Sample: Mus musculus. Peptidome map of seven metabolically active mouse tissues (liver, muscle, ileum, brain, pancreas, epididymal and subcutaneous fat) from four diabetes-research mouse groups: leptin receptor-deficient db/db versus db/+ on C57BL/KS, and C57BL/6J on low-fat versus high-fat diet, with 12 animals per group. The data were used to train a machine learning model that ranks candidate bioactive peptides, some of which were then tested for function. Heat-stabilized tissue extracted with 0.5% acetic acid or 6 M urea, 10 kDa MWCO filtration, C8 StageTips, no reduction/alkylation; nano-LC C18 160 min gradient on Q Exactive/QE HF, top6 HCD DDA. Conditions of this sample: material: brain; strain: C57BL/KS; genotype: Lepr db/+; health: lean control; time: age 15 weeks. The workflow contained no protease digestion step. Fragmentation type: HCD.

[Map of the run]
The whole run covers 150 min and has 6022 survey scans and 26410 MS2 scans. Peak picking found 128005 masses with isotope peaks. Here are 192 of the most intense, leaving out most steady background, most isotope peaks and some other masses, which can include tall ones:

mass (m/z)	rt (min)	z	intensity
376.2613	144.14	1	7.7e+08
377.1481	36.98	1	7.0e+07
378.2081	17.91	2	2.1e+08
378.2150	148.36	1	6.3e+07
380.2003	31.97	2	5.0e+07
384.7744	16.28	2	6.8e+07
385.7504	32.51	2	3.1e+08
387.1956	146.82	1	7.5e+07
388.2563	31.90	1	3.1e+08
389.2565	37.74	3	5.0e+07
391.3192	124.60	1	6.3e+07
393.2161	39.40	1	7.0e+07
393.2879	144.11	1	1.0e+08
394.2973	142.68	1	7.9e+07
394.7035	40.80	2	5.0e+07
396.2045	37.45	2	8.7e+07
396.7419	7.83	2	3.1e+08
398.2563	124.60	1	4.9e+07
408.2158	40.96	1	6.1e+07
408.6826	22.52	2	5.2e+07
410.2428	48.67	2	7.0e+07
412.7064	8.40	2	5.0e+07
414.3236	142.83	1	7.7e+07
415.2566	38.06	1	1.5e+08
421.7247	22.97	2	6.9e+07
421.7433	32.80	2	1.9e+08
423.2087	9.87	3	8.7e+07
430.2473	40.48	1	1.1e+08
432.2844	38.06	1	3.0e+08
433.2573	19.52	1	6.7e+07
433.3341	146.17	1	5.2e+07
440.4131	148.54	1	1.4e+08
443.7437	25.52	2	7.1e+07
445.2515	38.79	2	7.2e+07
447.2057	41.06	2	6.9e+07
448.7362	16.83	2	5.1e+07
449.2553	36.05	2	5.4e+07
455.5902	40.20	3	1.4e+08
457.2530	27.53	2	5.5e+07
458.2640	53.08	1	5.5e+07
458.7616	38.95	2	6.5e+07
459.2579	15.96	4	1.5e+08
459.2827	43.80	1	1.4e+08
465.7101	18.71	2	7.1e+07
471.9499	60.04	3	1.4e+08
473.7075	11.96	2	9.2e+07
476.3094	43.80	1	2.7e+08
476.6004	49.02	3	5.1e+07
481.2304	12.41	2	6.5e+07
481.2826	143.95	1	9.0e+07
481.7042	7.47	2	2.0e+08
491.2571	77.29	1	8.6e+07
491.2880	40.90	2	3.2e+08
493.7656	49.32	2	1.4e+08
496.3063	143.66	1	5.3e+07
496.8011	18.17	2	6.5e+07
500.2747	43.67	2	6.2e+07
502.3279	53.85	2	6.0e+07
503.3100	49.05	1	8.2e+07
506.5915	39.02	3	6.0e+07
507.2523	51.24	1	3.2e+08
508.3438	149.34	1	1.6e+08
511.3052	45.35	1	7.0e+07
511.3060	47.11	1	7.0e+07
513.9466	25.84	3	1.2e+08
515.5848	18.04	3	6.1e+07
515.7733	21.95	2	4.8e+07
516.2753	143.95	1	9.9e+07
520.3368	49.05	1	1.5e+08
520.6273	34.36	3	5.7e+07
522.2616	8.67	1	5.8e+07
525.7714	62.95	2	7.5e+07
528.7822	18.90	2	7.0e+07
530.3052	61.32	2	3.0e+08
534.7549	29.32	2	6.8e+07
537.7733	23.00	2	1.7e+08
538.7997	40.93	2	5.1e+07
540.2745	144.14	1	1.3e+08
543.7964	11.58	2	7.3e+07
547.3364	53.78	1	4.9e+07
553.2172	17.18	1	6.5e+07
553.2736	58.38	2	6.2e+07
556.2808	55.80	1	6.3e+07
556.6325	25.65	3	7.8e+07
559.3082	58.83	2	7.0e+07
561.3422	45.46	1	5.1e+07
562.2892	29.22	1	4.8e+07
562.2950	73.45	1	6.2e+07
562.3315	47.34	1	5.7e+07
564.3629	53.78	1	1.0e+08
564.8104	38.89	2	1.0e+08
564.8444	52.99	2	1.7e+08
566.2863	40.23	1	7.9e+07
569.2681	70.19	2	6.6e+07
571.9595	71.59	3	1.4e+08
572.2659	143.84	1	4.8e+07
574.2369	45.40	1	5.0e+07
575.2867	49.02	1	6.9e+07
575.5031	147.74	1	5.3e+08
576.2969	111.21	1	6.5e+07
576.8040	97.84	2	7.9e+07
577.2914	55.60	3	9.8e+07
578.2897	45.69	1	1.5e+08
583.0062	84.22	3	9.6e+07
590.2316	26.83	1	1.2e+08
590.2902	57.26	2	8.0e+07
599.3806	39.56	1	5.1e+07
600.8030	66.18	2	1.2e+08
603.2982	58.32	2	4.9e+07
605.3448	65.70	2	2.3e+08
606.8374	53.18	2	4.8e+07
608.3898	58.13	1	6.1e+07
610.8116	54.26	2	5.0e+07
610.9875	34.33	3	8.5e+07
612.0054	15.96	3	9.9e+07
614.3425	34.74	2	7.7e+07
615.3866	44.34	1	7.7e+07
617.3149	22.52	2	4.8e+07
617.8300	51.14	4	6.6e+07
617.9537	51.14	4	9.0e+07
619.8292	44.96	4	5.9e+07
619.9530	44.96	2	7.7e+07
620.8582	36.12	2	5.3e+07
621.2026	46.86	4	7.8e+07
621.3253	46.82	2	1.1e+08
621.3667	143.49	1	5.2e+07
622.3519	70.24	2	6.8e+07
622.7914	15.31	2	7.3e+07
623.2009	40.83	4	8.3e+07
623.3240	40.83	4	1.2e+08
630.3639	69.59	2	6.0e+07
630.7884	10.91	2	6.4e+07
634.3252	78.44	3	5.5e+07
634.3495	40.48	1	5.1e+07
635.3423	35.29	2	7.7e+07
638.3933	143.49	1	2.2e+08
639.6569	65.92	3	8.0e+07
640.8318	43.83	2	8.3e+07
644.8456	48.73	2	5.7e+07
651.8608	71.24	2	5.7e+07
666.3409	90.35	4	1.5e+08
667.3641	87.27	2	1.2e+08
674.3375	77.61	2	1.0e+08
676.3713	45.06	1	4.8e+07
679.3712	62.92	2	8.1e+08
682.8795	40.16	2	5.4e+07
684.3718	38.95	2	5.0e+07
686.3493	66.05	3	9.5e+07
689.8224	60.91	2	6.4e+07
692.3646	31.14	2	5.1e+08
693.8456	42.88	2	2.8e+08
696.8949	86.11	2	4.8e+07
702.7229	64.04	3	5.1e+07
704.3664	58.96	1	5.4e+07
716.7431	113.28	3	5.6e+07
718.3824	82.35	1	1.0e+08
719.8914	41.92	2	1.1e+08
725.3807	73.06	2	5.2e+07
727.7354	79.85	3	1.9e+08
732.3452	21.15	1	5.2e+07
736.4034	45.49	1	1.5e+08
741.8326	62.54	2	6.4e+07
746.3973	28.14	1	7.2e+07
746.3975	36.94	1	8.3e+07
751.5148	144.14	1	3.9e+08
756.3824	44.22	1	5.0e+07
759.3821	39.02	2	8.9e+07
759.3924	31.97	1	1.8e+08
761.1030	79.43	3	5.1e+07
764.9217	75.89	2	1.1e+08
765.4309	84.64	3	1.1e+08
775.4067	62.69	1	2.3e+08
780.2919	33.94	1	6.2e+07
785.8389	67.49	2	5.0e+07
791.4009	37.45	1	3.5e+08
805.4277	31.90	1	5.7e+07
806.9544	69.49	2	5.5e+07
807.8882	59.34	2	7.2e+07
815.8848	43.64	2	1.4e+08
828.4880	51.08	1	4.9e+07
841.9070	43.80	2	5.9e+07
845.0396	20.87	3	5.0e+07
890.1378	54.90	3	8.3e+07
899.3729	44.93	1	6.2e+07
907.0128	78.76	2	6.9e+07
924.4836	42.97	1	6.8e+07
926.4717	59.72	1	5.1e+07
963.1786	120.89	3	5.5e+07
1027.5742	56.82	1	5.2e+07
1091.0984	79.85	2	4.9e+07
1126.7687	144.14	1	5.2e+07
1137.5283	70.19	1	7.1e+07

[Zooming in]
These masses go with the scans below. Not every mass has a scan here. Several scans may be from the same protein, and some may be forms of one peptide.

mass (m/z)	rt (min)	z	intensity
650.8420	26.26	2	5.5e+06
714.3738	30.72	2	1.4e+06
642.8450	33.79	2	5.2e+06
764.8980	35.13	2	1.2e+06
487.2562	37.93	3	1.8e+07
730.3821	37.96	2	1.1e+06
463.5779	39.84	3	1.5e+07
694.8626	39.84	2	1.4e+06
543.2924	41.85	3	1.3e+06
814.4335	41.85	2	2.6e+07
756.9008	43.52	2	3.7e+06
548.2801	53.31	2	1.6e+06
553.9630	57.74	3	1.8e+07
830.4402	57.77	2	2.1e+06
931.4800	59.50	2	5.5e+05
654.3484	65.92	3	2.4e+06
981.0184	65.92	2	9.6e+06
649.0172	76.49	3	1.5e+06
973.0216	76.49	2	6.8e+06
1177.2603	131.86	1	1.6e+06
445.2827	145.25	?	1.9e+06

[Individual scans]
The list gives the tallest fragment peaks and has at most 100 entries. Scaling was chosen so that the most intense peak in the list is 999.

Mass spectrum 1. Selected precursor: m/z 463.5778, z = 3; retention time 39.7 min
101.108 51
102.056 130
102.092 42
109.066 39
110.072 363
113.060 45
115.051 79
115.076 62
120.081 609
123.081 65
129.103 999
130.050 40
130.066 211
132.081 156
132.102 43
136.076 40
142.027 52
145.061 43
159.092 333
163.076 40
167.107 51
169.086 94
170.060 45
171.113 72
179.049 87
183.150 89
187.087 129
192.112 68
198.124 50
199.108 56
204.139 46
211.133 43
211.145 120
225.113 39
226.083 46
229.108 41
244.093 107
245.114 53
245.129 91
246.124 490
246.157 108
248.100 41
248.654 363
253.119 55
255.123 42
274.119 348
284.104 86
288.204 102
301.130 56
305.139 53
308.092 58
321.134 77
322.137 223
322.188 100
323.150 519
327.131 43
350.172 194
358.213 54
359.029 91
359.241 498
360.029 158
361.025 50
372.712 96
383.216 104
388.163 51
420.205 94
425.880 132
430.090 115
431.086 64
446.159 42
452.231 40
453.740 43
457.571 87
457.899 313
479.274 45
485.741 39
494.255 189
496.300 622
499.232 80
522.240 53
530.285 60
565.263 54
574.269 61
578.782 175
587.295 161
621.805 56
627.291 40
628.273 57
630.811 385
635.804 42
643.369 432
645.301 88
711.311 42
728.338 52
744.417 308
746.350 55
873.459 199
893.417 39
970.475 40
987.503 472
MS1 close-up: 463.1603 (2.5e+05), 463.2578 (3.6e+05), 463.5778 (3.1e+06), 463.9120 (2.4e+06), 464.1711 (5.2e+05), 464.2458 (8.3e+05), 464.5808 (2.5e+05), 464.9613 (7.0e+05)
Identified fragments: [(101.11, "a1"), (102.06, "immonium E"), (110.07, "immonium H"), (120.08, "immonium F"), (132.10, "y1"), (159.09, "immonium W"), (198.12, "b2-H2O"), (199.11, "b2-NH3"), (226.08, "internal-NE-H2O"), (244.09, "internal-NE"), (246.12, "internal-SW-CO"), (248.65, "y4++"), (274.12, "internal-SW"), (288.20, "y2"), (301.13, "internal-WN"), (322.19, "y5++"), (359.24, "y3"), (372.71, "y6++"), (388.16, "internal-SWN"), (457.57, "p-H2O+++"), (457.90, "p-NH3+++"), (479.27, "y4-NH3"), (485.74, "y8-NH3++"), (494.26, "y8++"), (496.30, "y4"), (499.23, "b4-NH3"), (578.78, "y9-NH3++"), (587.30, "y9++"), (621.81, "y10-H2O++"), (627.29, "b5-H2O"), (628.27, "b5-NH3"), (630.81, "y10++"), (643.37, "y5"), (645.30, "b5"), (728.34, "b6-H2O"), (744.42, "y6"), (746.35, "b6"), (873.46, "y7"), (893.42, "b7"), (970.48, "y8-NH3"), (987.50, "y8")]
Peptide: KSWNETFHARL
Probability: 99%

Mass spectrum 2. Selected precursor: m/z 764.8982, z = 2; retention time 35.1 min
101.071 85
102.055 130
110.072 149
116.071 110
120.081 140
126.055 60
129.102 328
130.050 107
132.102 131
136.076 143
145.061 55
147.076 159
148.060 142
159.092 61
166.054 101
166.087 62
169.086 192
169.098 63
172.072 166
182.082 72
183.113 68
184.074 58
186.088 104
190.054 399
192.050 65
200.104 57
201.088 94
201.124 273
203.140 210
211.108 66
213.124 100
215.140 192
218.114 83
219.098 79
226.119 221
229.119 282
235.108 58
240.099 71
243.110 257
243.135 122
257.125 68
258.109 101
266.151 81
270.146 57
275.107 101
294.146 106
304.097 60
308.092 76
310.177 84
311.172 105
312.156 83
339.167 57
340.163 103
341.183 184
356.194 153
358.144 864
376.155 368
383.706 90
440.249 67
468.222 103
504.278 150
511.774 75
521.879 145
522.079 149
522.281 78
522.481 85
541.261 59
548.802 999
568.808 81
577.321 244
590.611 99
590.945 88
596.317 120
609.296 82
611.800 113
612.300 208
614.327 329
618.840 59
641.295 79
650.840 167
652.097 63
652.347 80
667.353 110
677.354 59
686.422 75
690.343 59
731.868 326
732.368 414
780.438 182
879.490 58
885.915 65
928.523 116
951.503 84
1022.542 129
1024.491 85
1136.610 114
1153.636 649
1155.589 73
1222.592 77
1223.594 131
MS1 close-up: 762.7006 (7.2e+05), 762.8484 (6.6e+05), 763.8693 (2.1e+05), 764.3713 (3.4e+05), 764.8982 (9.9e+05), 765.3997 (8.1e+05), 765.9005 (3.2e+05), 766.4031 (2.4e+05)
Identified fragments: [(101.07, "immonium Q"), (102.06, "a1"), (132.10, "y1"), (201.12, "a2"), (203.14, "y2"), (211.11, "b2-H2O"), (229.12, "b2"), (243.11, "internal-GNA"), (312.16, "b3-CH4SO"), (340.16, "internal-PQN"), (356.19, "y4-H2O"), (358.14, "b3-H2O"), (376.16, "b3"), (468.22, "internal-PQNQ"), (568.81, "y11-NH3++"), (577.32, "y11++"), (596.32, "internal-PQNQK"), (618.84, "y12-CH4SO++"), (650.84, "y12++"), (667.35, "internal-PQNQKA"), (686.42, "y7"), (690.34, "b13-H2O++"), (928.52, "y9"), (1024.49, "b9-H2O"), (1136.61, "y11-NH3"), (1153.64, "y11"), (1155.59, "b10")]
Peptide: EVM[Oxidation]PQNQKAIGNAL
Probability: 99%

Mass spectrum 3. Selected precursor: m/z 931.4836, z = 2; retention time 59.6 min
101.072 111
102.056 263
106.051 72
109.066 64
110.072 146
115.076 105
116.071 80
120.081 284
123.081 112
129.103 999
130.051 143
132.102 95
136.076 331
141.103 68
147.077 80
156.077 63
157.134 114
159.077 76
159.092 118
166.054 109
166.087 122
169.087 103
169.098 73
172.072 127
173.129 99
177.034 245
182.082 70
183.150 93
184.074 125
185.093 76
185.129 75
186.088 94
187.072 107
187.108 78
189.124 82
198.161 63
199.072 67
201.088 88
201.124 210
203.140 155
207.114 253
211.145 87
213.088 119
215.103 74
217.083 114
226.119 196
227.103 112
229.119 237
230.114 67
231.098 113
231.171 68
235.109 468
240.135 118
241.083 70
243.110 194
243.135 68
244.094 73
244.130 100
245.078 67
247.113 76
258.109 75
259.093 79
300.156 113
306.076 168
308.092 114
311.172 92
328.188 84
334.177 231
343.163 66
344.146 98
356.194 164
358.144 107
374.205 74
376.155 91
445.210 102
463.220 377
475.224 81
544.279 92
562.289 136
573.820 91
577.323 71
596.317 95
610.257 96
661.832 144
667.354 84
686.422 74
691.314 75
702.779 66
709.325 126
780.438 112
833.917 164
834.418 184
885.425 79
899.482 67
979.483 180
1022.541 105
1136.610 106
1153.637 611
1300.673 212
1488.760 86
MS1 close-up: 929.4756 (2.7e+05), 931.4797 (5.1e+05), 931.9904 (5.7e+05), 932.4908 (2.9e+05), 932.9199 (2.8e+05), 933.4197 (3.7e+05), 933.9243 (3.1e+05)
Compared with scan 2, this peptide measures about 333.17 Da heavier. The peaks in common include scan 2's y1, y2, y7, y11 and y11++. Moved by the same mass: scan 2's b2 to 562.29 (b5 here), b3 to 709.33 (b6 here), b10 to 1488.76 (b13 here).
Identified fragments: [(101.07, "immonium Q"), (102.06, "immonium E"), (120.08, "immonium F"), (132.10, "y1"), (185.13, "y2-H2O"), (203.14, "y2"), (207.11, "a2"), (235.11, "b2"), (243.11, "internal-GNA"), (300.16, "y3-NH3"), (328.19, "internal-VEV"), (334.18, "b3"), (356.19, "y4-H2O"), (358.14, "internal-EVM[Oxidation]-H2O"), (374.21, "y4"), (376.16, "internal-EVM[Oxidation]"), (445.21, "b4-H2O"), (463.22, "b4"), (475.22, "internal-VEVM[Oxidation]"), (544.28, "b5-H2O"), (562.29, "b5"), (577.32, "y11++"), (596.32, "internal-PQNQK"), (667.35, "internal-PQNQKA"), (686.42, "y7"), (691.31, "b6-H2O"), (709.33, "b6"), (899.48, "p-CH4SO++"), (1136.61, "y11-NH3"), (1153.64, "y11"), (1300.67, "y12"), (1488.76, "b13")]
Peptide: SFVEVM[Oxidation]PQNQKAIGNAL
Probability: 99%

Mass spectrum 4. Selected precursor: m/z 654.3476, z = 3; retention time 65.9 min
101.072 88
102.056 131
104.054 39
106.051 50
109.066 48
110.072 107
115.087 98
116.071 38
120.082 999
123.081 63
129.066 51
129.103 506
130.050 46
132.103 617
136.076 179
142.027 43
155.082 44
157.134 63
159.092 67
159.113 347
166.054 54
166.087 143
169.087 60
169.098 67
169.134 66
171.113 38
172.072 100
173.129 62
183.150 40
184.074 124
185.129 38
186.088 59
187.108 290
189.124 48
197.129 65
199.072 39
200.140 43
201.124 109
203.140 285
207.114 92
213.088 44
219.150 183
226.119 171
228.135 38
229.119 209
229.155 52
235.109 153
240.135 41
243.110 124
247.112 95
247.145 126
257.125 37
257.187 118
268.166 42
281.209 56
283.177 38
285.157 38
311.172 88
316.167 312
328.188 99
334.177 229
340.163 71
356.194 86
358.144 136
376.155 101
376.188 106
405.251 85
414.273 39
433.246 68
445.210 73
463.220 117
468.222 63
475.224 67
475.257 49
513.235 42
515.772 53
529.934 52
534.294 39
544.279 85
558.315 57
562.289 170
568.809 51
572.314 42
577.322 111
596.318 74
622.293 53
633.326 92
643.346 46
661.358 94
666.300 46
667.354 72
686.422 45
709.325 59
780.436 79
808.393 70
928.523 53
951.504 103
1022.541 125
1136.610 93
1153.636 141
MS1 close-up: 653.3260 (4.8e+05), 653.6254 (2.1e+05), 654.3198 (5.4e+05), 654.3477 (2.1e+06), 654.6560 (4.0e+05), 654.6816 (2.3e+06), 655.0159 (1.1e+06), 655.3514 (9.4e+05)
Relative to scan 3, the neutral mass is about 99.07 Da heavier. Recurring here: scan 3's y1, y2, y7, y11 and y11++. Shifted by that mass: that scan's b2 to 334.18 (b3 here), b3 to 433.25 (b4 here), b4 to 562.29 (b5 here), b5 to 661.36 (b6 here), b6 to 808.39 (b7 here).
Identified fragments: [(101.07, "immonium Q"), (102.06, "immonium E"), (104.05, "immonium M"), (120.08, "immonium F"), (132.10, "y1"), (159.11, "a2"), (169.10, "b2-H2O"), (185.13, "y2-H2O"), (187.11, "b2"), (203.14, "y2"), (243.11, "internal-GNA"), (285.16, "internal-IGN"), (316.17, "b3-H2O"), (328.19, "internal-VEV"), (334.18, "b3"), (340.16, "internal-PQN"), (356.19, "y4-H2O"), (358.14, "internal-EVM[Oxidation]-H2O"), (376.16, "internal-EVM[Oxidation]"), (376.19, "internal-FVE"), (405.25, "a4"), (433.25, "b4"), (463.22, "internal-SFVE"), (468.22, "internal-PQNQ"), (475.22, "internal-VEVM[Oxidation]"), (475.26, "internal-FVEV"), (534.29, "a5"), (544.28, "b5-H2O"), (562.29, "b5"), (568.81, "y11-NH3++"), (577.32, "y11++"), (596.32, "internal-PQNQK"), (643.35, "b6-H2O"), (661.36, "b6"), (667.35, "internal-PQNQKA"), (686.42, "y7"), (808.39, "b7"), (928.52, "y9"), (1136.61, "y11-NH3"), (1153.64, "y11")]
Peptide: VSFVEVM[Oxidation]PQNQKAIGNAL
Probability: 99%

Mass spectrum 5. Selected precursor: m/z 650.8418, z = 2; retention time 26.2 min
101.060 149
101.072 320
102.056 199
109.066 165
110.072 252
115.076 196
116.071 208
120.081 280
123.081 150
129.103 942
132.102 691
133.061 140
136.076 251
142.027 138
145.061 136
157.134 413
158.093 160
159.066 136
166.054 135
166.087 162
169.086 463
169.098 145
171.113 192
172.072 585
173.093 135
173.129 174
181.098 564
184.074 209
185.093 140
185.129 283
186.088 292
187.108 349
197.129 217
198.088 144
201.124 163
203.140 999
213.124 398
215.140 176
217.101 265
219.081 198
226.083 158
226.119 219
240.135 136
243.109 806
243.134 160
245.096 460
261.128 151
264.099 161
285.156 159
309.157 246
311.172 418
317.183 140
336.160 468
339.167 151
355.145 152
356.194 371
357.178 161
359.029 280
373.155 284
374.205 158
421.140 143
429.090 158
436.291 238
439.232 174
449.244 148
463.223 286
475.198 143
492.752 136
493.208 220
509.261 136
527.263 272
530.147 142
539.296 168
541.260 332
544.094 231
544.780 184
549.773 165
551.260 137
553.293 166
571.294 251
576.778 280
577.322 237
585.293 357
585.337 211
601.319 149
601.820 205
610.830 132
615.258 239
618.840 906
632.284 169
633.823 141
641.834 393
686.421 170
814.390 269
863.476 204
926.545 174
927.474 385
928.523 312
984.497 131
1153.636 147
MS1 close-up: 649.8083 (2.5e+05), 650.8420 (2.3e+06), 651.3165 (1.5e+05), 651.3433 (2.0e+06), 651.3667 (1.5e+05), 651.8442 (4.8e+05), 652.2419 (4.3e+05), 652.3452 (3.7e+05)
Against scan 2, this peptide measures about 228.11 Da lighter. Recurring here: that scan's y1, y2, y7, y9, y11 and y11++. Shifted by that mass: scan 2's b10 to 927.47 (b8 here).
Identified fragments: [(101.07, "immonium Q"), (132.10, "y1"), (181.10, "b2-CH4SO"), (185.13, "y2-H2O"), (203.14, "y2"), (217.10, "a2"), (243.11, "internal-GNA"), (245.10, "b2"), (285.16, "internal-IGN"), (309.16, "b3-CH4SO"), (317.18, "y3"), (355.15, "b3-H2O"), (356.19, "y4-H2O"), (357.18, "y4-NH3"), (373.16, "b3"), (374.21, "y4"), (492.75, "b9++"), (541.26, "b10-NH3++"), (549.77, "b10++"), (551.26, "b5-CH4SO"), (576.78, "b11-NH3++"), (577.32, "y11++"), (585.29, "b11++"), (615.26, "b5"), (618.84, "p-CH4SO++"), (641.83, "p-H2O++"), (686.42, "y7"), (814.39, "b7"), (863.48, "b8-CH4SO"), (927.47, "b8"), (928.52, "y9"), (984.50, "b9"), (1153.64, "y11")]
Peptide: M[Oxidation]PQNQKAIGNAL
Probability: 99%

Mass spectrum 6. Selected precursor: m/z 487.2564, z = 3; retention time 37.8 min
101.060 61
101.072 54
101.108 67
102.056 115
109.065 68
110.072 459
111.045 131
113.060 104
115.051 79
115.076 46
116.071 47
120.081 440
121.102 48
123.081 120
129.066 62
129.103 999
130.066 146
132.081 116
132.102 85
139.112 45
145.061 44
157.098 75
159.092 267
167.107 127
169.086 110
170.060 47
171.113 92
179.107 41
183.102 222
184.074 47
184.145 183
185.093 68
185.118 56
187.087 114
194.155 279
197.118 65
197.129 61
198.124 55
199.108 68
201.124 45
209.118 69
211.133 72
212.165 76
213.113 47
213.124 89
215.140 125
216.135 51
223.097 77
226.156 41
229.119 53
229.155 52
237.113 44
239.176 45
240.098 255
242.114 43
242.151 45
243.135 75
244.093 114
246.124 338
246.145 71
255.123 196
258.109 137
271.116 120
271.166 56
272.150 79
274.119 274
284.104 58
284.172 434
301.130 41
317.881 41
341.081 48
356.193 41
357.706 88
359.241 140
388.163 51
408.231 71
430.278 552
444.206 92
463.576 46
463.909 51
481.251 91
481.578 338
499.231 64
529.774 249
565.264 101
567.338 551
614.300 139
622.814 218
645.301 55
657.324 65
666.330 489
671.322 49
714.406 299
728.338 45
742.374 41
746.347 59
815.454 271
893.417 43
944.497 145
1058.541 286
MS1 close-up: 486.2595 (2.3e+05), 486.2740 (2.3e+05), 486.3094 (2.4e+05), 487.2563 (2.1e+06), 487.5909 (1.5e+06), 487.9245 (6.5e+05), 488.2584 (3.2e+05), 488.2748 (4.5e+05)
Against scan 1, the neutral mass is about 71.04 Da heavier. The peaks in common include scan 1's b5, b6 and b7. Moved by the same mass, divided by the ion's charge: scan 1's y2 to 359.24 (y3 here), y3 to 430.28 (y4 here), y4 to 567.34 (y5 here), y4++ to 284.17 (y5++ here), y5 to 714.41 (y6 here).
Identified fragments: [(101.11, "a1"), (102.06, "immonium E"), (110.07, "immonium H"), (120.08, "immonium F"), (159.09, "immonium W"), (198.12, "b2-H2O"), (199.11, "b2-NH3"), (216.14, "b2"), (244.09, "internal-NE"), (246.12, "internal-SW-CO"), (274.12, "internal-SW"), (284.17, "y5++"), (301.13, "internal-WN"), (357.71, "y6++"), (359.24, "y3"), (388.16, "internal-SWN"), (408.23, "y7++"), (430.28, "y4"), (481.25, "p-H2O+++"), (481.58, "p-NH3+++"), (499.23, "b4-NH3"), (529.77, "y9++"), (567.34, "y5"), (614.30, "y10-NH3++"), (622.81, "y10++"), (645.30, "b5"), (657.32, "y11-H2O++"), (666.33, "y11++"), (714.41, "y6"), (728.34, "b6-H2O"), (746.35, "b6"), (815.45, "y7"), (893.42, "b7"), (944.50, "y8"), (1058.54, "y9")]
Peptide: KSWNETFHARLA
Probability: 99%

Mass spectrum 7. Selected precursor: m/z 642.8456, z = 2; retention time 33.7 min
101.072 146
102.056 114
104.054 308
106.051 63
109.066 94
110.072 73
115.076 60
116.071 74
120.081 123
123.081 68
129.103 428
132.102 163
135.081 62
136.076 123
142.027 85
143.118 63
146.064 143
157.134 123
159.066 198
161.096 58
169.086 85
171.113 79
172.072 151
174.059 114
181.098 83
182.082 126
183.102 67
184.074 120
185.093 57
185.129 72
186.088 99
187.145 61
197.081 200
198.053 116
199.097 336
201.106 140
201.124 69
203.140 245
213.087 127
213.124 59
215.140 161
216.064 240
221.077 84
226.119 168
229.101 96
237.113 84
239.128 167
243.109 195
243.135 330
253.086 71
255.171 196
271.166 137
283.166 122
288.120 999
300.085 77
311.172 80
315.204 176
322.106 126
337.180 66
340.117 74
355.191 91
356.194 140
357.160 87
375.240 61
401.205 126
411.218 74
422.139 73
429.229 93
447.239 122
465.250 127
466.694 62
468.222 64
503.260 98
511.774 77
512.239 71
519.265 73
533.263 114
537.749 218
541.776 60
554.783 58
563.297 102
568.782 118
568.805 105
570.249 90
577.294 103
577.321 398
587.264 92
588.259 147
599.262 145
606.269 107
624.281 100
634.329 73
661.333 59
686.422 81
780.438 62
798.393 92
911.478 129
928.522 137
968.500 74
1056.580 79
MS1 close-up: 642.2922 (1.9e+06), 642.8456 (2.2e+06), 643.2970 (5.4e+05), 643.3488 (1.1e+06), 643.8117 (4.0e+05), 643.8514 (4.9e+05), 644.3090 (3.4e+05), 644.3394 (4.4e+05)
Against scan 5, the neutral mass is about 15.99 Da lighter. The peaks in common include that scan's y1, y2, y7, y9 and y11++. Shifted by that mass: scan 5's b2 to 229.10, b3 to 357.16, b5 to 599.26, b7 to 798.39, b8 to 911.48.
Identified fragments: [(101.07, "immonium Q"), (104.05, "immonium M"), (132.10, "y1"), (185.13, "y2-H2O"), (201.11, "a2"), (203.14, "y2"), (229.10, "b2"), (243.11, "internal-GNA"), (356.19, "y4-H2O"), (357.16, "b3"), (447.24, "b8-H2O++"), (468.22, "internal-PQNQ"), (533.26, "b10-NH3++"), (541.78, "b10++"), (568.78, "b11-NH3++"), (568.81, "y11-NH3++"), (577.29, "b11++"), (577.32, "y11++"), (599.26, "b5"), (634.33, "p-NH3++"), (686.42, "y7"), (798.39, "b7"), (911.48, "b8"), (928.52, "y9"), (968.50, "b9"), (1056.58, "y10")]
Peptide: MPQNQKAIGNAL
Probability: 99%

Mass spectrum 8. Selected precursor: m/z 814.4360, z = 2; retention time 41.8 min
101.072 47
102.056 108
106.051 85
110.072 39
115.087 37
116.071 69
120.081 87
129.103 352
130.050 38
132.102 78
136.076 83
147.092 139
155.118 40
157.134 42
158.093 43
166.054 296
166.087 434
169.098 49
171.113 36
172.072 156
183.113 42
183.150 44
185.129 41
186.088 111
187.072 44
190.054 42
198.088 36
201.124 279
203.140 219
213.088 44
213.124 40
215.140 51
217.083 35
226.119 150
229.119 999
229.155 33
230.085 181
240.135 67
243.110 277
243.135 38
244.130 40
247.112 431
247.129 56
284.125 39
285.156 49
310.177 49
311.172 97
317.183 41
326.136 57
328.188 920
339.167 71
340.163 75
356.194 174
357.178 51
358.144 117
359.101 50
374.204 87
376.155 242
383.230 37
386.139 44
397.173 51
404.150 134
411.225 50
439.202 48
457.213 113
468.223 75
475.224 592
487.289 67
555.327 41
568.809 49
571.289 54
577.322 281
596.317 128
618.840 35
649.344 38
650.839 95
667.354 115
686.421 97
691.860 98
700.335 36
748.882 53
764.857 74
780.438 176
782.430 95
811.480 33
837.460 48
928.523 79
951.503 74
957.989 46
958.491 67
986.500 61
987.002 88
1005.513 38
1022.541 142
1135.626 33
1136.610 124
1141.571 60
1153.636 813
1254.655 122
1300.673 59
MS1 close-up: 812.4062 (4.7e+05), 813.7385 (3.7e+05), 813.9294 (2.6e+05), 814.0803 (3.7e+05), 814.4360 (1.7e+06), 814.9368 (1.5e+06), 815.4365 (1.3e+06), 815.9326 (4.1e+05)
Against scan 2, the neutral mass is about 99.08 Da heavier. Recurring here: scan 2's y1, y2, y7, y9, y11, y11++ and y12++. Shifted by that mass: that scan's b2 to 328.19 (b3 here), b3 to 475.22 (b4 here), b10 to 1254.66 (b11 here).
Identified fragments: [(101.07, "immonium Q"), (102.06, "immonium E"), (132.10, "y1"), (158.09, "internal-NA-CO"), (171.11, "internal-IG"), (172.07, "internal-GN"), (185.13, "y2-H2O"), (186.09, "internal-NA"), (201.12, "a2"), (203.14, "y2"), (226.12, "internal-PQ"), (229.12, "b2"), (243.11, "internal-QN"), (247.11, "internal-VM[Oxidation]"), (285.16, "internal-IGN"), (310.18, "b3-H2O"), (317.18, "y3"), (328.19, "b3"), (340.16, "internal-PQN"), (356.19, "y4-H2O"), (357.18, "y4-NH3"), (358.14, "internal-EVM[Oxidation]-H2O"), (374.20, "y4"), (376.16, "internal-EVM[Oxidation]"), (411.23, "b4-CH4SO"), (457.21, "b4-H2O"), (468.22, "internal-PQNQ"), (475.22, "b4"), (487.29, "y5"), (568.81, "y11-NH3++"), (571.29, "b10++"), (577.32, "y11++"), (596.32, "internal-PQNQK"), (618.84, "y12-CH4SO++"), (650.84, "y12++"), (667.35, "internal-PQNQKA"), (686.42, "y7"), (691.86, "y13-NH3++"), (700.34, "b6"), (748.88, "b14++"), (782.43, "p-CH4SO++"), (928.52, "y9"), (1136.61, "y11-NH3"), (1141.57, "b10"), (1153.64, "y11"), (1254.66, "b11"), (1300.67, "y12")]
Peptide: VEVM[Oxidation]PQNQKAIGNAL
Probability: 99%

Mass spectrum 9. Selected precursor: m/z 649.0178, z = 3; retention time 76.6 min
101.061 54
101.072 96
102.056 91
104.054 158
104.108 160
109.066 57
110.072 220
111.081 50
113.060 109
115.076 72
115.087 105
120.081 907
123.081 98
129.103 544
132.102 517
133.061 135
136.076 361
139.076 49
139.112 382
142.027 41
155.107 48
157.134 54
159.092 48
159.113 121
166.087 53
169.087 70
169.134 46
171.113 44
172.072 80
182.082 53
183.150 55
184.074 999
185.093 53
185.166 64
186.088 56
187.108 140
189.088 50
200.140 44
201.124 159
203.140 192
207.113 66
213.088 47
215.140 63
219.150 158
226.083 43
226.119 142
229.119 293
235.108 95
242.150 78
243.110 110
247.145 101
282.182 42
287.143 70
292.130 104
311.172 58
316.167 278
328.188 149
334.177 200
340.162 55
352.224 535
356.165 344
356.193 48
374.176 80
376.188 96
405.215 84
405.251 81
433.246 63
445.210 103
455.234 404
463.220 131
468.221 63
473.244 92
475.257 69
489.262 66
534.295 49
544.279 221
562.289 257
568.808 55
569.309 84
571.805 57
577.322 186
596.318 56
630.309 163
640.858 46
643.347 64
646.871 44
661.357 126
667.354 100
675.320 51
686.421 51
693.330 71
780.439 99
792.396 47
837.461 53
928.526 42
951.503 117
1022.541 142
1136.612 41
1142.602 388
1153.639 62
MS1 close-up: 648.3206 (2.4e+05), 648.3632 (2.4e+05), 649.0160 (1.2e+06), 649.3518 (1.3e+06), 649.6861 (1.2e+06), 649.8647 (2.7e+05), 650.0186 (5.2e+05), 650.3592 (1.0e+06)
Compared with scan 4, this peptide measures about 15.99 Da lighter. Recurring here: that scan's b5, b6, y1, y2, y7, y9, y11 and y11++. Moved by the same mass: that scan's b7 to 792.40.
Identified fragments: [(101.07, "immonium Q"), (102.06, "immonium E"), (104.05, "immonium M"), (120.08, "immonium F"), (132.10, "y1"), (159.11, "a2"), (187.11, "b2"), (203.14, "y2"), (242.15, "internal-AIG"), (243.11, "internal-GNA"), (316.17, "b3-H2O"), (328.19, "internal-VEV"), (334.18, "b3"), (340.16, "internal-PQN"), (356.19, "y4-H2O"), (376.19, "internal-FVE"), (405.25, "a4"), (433.25, "b4"), (463.22, "internal-SFVE"), (468.22, "internal-PQNQ"), (475.26, "internal-FVEV"), (534.30, "a5"), (544.28, "b5-H2O"), (562.29, "b5"), (568.81, "y11-NH3++"), (577.32, "y11++"), (596.32, "internal-PQNQK"), (661.36, "b6"), (667.35, "internal-PQNQKA"), (686.42, "y7"), (792.40, "b7"), (928.53, "y9"), (1136.61, "y11-NH3"), (1153.64, "y11")]
Peptide: VSFVEVMPQNQKAIGNAL
Probability: 99%

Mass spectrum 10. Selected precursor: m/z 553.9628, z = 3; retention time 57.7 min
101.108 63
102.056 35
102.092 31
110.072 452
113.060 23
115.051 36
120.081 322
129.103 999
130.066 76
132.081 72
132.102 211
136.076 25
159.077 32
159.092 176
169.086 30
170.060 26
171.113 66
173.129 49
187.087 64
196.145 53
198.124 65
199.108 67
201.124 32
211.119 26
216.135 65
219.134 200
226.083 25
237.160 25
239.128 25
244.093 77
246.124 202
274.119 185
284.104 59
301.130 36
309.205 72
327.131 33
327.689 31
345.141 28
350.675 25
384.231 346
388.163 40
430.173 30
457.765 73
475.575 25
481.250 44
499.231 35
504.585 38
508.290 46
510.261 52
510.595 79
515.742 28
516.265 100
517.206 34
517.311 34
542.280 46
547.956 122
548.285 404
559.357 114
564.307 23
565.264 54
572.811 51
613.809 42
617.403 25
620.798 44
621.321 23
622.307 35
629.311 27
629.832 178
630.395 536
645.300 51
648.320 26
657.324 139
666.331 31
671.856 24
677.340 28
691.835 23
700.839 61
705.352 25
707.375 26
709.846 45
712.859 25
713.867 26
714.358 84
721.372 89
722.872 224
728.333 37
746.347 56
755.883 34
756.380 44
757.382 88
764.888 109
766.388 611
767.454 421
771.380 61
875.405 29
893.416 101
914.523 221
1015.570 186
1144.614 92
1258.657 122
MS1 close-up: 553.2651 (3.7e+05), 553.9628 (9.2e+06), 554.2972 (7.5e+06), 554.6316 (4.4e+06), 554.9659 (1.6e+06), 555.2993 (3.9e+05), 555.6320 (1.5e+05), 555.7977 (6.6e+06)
Against scan 6, the neutral mass is about 200.12 Da heavier. The peaks in common include scan 6's b2, b5, b6 and b7. Shifted by that mass, divided by the ion's charge: that scan's y3 to 559.36 (y5 here), y4 to 630.40 (y6 here), y5 to 767.45 (y7 here), y5++ to 384.23 (y7++ here), y6 to 914.52 (y8 here).
Identified fragments: [(101.11, "a1"), (102.06, "immonium E"), (110.07, "immonium H"), (120.08, "immonium F"), (132.10, "y1"), (159.08, "internal-AS"), (159.09, "immonium W"), (198.12, "b2-H2O"), (199.11, "b2-NH3"), (201.12, "y2-H2O"), (216.14, "b2"), (219.13, "y2"), (226.08, "internal-NE-H2O"), (244.09, "internal-NE"), (246.12, "internal-SW-CO"), (274.12, "internal-SW"), (301.13, "internal-WN"), (327.13, "internal-NET-H2O"), (345.14, "internal-NET"), (384.23, "y7++"), (388.16, "internal-SWN"), (430.17, "internal-WNE"), (457.77, "y8++"), (499.23, "b4-NH3"), (508.29, "y9++"), (515.74, "b8++"), (517.21, "internal-SWNE"), (547.96, "p-H2O+++"), (548.29, "p-NH3+++"), (559.36, "y5"), (572.81, "y10++"), (620.80, "b10-NH3++"), (621.32, "y11-NH3++"), (629.31, "b10++"), (629.83, "y11++"), (630.40, "y6"), (645.30, "b5"), (677.34, "b11-NH3++"), (712.86, "b12-NH3++"), (713.87, "y12-H2O++"), (714.36, "y12-NH3++"), (721.37, "b12++"), (722.87, "y12++"), (728.33, "b6-H2O"), (746.35, "b6"), (755.88, "b13-H2O++"), (756.38, "b13-NH3++"), (757.38, "y13-H2O++"), (764.89, "b13++"), (766.39, "y13++"), (767.45, "y7"), (875.41, "b7-H2O"), (893.42, "b7"), (914.52, "y8"), (1015.57, "y9"), (1144.61, "y10"), (1258.66, "y11")]
Peptide: KSWNETFHARLASL
Probability: 99%

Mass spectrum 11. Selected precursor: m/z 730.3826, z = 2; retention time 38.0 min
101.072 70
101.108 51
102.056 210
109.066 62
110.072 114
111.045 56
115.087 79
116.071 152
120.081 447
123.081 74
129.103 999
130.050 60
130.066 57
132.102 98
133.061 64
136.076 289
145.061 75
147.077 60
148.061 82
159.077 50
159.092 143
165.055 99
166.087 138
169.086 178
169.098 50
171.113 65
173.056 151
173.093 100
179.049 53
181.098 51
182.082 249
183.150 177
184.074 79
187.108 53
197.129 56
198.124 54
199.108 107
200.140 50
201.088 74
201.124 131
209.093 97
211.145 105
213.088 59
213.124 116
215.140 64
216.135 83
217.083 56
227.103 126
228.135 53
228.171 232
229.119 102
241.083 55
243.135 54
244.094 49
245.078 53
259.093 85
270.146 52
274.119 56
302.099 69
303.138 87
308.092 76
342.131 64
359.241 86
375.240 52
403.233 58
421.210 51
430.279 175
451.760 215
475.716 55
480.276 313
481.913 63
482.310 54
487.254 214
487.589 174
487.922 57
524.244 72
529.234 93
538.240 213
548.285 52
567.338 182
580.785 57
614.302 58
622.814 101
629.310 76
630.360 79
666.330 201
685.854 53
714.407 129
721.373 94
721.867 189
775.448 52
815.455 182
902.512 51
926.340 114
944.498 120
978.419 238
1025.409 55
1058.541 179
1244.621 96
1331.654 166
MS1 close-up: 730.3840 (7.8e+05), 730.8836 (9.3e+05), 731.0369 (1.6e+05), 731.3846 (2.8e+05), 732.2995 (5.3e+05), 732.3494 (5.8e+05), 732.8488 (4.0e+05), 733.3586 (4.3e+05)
Same neutral mass as scan 6, at another charge and at about the same time. The peaks in common include that scan's y4, y5, y6, y7, y8, y9, y10++ and y11++.
Identified fragments: [(101.11, "a1"), (102.06, "immonium E"), (110.07, "immonium H"), (120.08, "immonium F"), (159.09, "immonium W"), (198.12, "b2-H2O"), (199.11, "b2-NH3"), (216.14, "b2"), (359.24, "y3"), (430.28, "y4"), (567.34, "y5"), (614.30, "y10-NH3++"), (622.81, "y10++"), (629.31, "b10++"), (666.33, "y11++"), (685.85, "b11++"), (714.41, "y6"), (721.37, "p-H2O++"), (721.87, "p-NH3++"), (815.46, "y7"), (944.50, "y8"), (1058.54, "y9"), (1244.62, "y10"), (1331.65, "y11")]
Peptide: KSWNETFHARLA
Probability: 99%

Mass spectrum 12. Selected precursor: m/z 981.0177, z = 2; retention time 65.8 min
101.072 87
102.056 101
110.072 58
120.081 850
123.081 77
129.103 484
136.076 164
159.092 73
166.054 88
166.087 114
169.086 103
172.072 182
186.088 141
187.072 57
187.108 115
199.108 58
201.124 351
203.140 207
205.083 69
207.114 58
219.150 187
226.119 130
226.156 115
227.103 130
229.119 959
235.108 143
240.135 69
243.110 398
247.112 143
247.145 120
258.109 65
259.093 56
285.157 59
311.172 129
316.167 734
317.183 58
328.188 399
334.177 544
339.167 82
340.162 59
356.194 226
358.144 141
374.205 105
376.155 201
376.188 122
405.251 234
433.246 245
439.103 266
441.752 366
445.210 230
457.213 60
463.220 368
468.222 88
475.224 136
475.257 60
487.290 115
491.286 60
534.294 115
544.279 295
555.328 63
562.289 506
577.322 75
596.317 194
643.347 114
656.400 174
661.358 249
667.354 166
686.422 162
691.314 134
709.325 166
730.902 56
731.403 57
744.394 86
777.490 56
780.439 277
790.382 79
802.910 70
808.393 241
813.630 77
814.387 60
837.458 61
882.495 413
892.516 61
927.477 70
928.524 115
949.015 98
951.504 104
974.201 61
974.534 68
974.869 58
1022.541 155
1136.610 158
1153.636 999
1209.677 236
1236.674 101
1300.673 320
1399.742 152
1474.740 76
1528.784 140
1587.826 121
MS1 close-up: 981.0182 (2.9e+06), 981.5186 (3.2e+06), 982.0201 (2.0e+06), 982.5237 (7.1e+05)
The same neutral mass as scan 4, in a different charge state and at about the same time. Shared peaks include scan 4's b5, b6, b7, y2, y7, y9, y11 and y11++.
Identified fragments: [(101.07, "immonium Q"), (102.06, "immonium E"), (120.08, "immonium F"), (187.11, "b2"), (203.14, "y2"), (243.11, "internal-GNA"), (285.16, "internal-IGN"), (316.17, "b3-H2O"), (317.18, "y3"), (328.19, "internal-VEV"), (334.18, "b3"), (340.16, "internal-PQN"), (356.19, "y4-H2O"), (358.14, "internal-EVM[Oxidation]-H2O"), (374.21, "y4"), (376.16, "internal-EVM[Oxidation]"), (376.19, "internal-FVE"), (405.25, "a4"), (433.25, "b4"), (463.22, "internal-SFVE"), (468.22, "internal-PQNQ"), (475.22, "internal-VEVM[Oxidation]"), (475.26, "internal-FVEV"), (487.29, "y5"), (534.29, "a5"), (544.28, "b5-H2O"), (562.29, "b5"), (577.32, "y11++"), (596.32, "internal-PQNQK"), (643.35, "b6-H2O"), (661.36, "b6"), (667.35, "internal-PQNQKA"), (686.42, "y7"), (744.39, "b7-CH4SO"), (790.38, "b7-H2O"), (808.39, "b7"), (928.52, "y9"), (949.02, "p-CH4SO++"), (1136.61, "y11-NH3"), (1153.64, "y11"), (1236.67, "y12-CH4SO"), (1300.67, "y12"), (1399.74, "y13"), (1474.74, "b13"), (1528.78, "y14"), (1587.83, "b14")]
Peptide: VSFVEVM[Oxidation]PQNQKAIGNAL
Probability: 99%

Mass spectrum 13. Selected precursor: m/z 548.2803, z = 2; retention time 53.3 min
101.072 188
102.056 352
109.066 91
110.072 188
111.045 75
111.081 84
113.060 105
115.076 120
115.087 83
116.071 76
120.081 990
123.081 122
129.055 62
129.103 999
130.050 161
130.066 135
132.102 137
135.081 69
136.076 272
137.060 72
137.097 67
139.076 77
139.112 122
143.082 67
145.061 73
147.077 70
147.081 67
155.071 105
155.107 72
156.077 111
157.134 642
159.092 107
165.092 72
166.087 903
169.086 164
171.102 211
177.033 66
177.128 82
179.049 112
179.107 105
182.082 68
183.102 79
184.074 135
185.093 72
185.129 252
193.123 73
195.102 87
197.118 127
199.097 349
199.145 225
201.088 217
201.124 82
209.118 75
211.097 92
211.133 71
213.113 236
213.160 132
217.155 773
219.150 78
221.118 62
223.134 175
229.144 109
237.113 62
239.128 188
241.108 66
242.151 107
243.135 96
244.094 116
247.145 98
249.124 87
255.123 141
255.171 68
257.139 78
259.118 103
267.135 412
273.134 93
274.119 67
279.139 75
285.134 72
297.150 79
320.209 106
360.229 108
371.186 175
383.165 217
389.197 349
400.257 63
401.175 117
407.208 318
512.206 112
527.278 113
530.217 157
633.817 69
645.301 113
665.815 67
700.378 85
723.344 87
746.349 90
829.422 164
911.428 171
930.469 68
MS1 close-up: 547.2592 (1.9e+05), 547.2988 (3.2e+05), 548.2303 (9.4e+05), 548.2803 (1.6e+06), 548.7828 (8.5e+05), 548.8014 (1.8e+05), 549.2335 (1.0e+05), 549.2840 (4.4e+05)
Identified fragments: [(102.06, "immonium E"), (120.08, "immonium F"), (157.13, "a2"), (159.09, "immonium W"), (166.09, "y1"), (185.13, "b2"), (249.12, "y2-H2O"), (267.14, "y2"), (400.26, "b4"), (700.38, "b6"), (829.42, "b7"), (911.43, "y7"), (930.47, "b8")]
Peptide: ALKSWNETF
Probability: 98%

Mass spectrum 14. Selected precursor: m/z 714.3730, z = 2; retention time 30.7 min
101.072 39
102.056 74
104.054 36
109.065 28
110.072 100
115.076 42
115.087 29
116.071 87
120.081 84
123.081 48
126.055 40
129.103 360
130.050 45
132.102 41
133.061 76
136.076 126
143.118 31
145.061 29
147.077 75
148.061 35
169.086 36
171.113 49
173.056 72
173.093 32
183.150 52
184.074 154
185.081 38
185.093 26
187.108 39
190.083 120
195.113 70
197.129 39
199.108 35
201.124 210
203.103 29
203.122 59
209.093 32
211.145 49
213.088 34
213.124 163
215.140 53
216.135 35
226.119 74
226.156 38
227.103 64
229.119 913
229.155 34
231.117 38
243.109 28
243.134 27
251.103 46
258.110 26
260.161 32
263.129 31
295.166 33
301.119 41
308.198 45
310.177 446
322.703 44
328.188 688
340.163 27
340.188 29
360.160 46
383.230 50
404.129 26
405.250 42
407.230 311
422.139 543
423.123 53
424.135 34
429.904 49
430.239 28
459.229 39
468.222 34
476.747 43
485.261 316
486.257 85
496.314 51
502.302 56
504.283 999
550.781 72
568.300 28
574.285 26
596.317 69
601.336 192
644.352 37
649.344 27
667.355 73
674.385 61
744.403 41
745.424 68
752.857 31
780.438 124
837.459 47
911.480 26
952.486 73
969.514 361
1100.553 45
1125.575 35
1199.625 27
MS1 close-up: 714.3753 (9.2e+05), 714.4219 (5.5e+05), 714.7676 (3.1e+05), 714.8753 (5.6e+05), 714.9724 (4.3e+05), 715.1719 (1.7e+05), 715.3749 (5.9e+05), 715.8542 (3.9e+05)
Relative to scan 8, this peptide measures about 200.13 Da lighter. Recurring here: scan 8's b2 and b3. Moved by the same mass, divided by the ion's charge: that scan's y12 to 1100.55 (y10 here), y12++ to 550.78 (y10++ here).
Identified fragments: [(101.07, "immonium Q"), (102.06, "immonium E"), (104.05, "immonium M"), (133.06, "y1"), (173.06, "y2-NH3"), (190.08, "y2"), (201.12, "a2"), (229.12, "b2"), (310.18, "b3-H2O"), (328.19, "b3"), (340.16, "internal-PQN"), (360.16, "internal-EVM"), (459.23, "b4"), (468.22, "internal-PQNQ"), (476.75, "y9-NH3++"), (485.26, "y9++"), (502.30, "y5"), (550.78, "y10++"), (596.32, "internal-PQNQK"), (667.36, "internal-PQNQKA"), (744.40, "y7"), (952.49, "y9-NH3"), (969.51, "y9"), (1100.55, "y10"), (1125.58, "b10"), (1199.63, "y11")]
Peptide: VEVMPQNQKAIGN
Probability: 99%

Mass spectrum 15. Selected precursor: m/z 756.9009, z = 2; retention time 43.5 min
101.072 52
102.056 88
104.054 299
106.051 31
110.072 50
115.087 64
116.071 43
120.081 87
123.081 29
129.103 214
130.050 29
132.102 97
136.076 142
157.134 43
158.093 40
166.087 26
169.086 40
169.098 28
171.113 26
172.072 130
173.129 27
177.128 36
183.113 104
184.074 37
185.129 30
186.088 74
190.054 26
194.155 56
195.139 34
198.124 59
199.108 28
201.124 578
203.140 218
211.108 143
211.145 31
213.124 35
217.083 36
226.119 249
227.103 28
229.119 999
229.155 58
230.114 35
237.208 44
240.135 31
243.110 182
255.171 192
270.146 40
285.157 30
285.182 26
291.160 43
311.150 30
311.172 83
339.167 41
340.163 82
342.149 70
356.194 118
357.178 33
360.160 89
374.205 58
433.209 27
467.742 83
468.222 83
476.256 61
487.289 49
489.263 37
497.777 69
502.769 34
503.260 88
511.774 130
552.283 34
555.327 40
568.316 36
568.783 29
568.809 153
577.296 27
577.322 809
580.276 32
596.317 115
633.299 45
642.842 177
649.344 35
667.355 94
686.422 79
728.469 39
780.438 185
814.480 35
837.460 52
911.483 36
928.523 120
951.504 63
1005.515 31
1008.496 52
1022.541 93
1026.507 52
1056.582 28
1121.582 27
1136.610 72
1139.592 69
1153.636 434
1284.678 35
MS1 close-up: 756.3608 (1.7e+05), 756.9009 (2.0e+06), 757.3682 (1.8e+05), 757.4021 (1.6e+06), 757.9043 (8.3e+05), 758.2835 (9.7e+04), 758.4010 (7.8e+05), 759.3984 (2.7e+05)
Against scan 2, this peptide measures about 15.99 Da lighter. The peaks in common include that scan's b2, y1, y2, y7, y9, y11 and y11++. Shifted by that mass, divided by the ion's charge: scan 2's b3 to 360.16, b10 to 1139.59, y12++ to 642.84.
Identified fragments: [(101.07, "immonium Q"), (102.06, "a1"), (104.05, "immonium M"), (132.10, "y1"), (158.09, "internal-NA-CO"), (171.11, "internal-IG"), (172.07, "internal-GN"), (185.13, "y2-H2O"), (186.09, "internal-NA"), (198.12, "internal-PQ-CO"), (201.12, "a2"), (203.14, "y2"), (211.11, "b2-H2O"), (226.12, "internal-PQ"), (229.12, "b2"), (243.11, "internal-QN"), (285.16, "internal-IGN"), (340.16, "internal-PQN"), (342.15, "b3-H2O"), (356.19, "y4-H2O"), (357.18, "y4-NH3"), (360.16, "b3"), (374.21, "y4"), (468.22, "internal-PQNQ"), (487.29, "y5"), (568.81, "y11-NH3++"), (577.32, "y11++"), (596.32, "internal-PQNQK"), (642.84, "y12++"), (667.36, "internal-PQNQKA"), (686.42, "y7"), (814.48, "y8"), (928.52, "y9"), (1008.50, "b9-H2O"), (1026.51, "b9"), (1056.58, "y10"), (1121.58, "b10-H2O"), (1136.61, "y11-NH3"), (1139.59, "b10"), (1153.64, "y11"), (1284.68, "y12")]
Peptide: EVMPQNQKAIGNAL
Probability: 99%

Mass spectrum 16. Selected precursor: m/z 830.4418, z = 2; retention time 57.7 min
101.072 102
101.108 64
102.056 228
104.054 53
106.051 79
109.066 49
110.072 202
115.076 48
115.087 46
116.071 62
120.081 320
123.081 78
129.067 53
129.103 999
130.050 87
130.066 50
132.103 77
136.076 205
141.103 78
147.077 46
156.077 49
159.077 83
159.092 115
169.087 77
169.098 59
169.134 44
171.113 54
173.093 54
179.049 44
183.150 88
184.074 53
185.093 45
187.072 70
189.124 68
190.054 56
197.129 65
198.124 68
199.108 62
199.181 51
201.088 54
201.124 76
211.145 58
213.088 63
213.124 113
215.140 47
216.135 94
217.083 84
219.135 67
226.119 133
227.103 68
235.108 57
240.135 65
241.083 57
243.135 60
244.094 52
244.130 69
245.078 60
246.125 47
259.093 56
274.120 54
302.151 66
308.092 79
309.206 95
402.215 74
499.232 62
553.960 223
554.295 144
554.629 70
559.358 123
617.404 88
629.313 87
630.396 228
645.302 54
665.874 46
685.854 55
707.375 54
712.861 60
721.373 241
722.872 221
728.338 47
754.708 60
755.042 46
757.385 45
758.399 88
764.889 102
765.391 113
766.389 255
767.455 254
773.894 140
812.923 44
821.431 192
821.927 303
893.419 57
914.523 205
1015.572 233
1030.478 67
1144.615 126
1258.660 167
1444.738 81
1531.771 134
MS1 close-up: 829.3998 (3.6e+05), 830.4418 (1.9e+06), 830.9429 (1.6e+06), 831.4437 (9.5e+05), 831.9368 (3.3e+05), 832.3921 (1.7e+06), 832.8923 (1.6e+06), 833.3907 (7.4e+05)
The same neutral mass as scan 10, at another charge and at about the same time. Recurring here: that scan's y6, y7, y8, y9, y10, y11, y12++ and y13++.
Identified fragments: [(101.11, "a1"), (102.06, "immonium E"), (110.07, "immonium H"), (120.08, "immonium F"), (132.10, "y1"), (159.08, "internal-AS"), (159.09, "immonium W"), (198.12, "b2-H2O"), (199.11, "b2-NH3"), (201.12, "y2-H2O"), (216.14, "b2"), (219.14, "y2"), (244.09, "internal-NE"), (246.13, "internal-SW-CO"), (274.12, "internal-SW"), (402.22, "b3"), (499.23, "b4-NH3"), (559.36, "y5"), (629.31, "b10++"), (630.40, "y6"), (645.30, "b5"), (685.85, "b11++"), (712.86, "b12-NH3++"), (721.37, "b12++"), (722.87, "y12++"), (728.34, "b6-H2O"), (757.39, "y13-H2O++"), (764.89, "b13++"), (765.39, "b13++ M+1"), (766.39, "y13++"), (767.46, "y7"), (821.43, "p-H2O++"), (821.93, "p-NH3++"), (893.42, "b7"), (914.52, "y8"), (1015.57, "y9"), (1030.48, "b8"), (1144.62, "y10"), (1258.66, "y11"), (1444.74, "y12"), (1531.77, "y13")]
Peptide: KSWNETFHARLASL
Probability: 99%

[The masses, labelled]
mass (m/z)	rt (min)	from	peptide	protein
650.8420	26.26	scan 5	M[Oxidation]PQNQKAIGNAL	Atp5pd
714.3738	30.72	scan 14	VEVMPQNQKAIGN	Atp5pd
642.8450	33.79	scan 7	MPQNQKAIGNAL	Atp5pd
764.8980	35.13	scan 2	EVM[Oxidation]PQNQKAIGNAL	Atp5pd
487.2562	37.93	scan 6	KSWNETFHARLA	Atp5pd
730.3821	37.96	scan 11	KSWNETFHARLA	Atp5pd
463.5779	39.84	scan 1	KSWNETFHARL	Atp5pd
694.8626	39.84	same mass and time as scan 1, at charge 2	KSWNETFHARL	Atp5pd
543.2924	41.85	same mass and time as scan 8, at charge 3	VEVM[Oxidation]PQNQKAIGNAL	Atp5pd
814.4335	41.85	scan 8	VEVM[Oxidation]PQNQKAIGNAL	Atp5pd
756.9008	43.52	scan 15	EVMPQNQKAIGNAL	Atp5pd
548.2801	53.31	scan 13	ALKSWNETF	Atp5pd
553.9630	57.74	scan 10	KSWNETFHARLASL	Atp5pd
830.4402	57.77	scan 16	KSWNETFHARLASL	Atp5pd
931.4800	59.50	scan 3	SFVEVM[Oxidation]PQNQKAIGNAL	Atp5pd
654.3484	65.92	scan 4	VSFVEVM[Oxidation]PQNQKAIGNAL	Atp5pd
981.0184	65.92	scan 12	VSFVEVM[Oxidation]PQNQKAIGNAL	Atp5pd
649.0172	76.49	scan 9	VSFVEVMPQNQKAIGNAL	Atp5pd
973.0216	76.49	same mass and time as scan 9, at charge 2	VSFVEVMPQNQKAIGNAL	Atp5pd
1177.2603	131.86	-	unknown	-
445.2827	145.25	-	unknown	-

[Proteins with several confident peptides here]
- Scans 1, 2, 3, 4, 5, 6, 7, 8, 9, 10, 11, 12, 13, 14, 15 and 16: 10 peptides of ATP synthase peripheral stalk subunit d, mitochondrial (Atp5pd, Q9DCX2). These scans cover residues 14-45 of its 161 residues.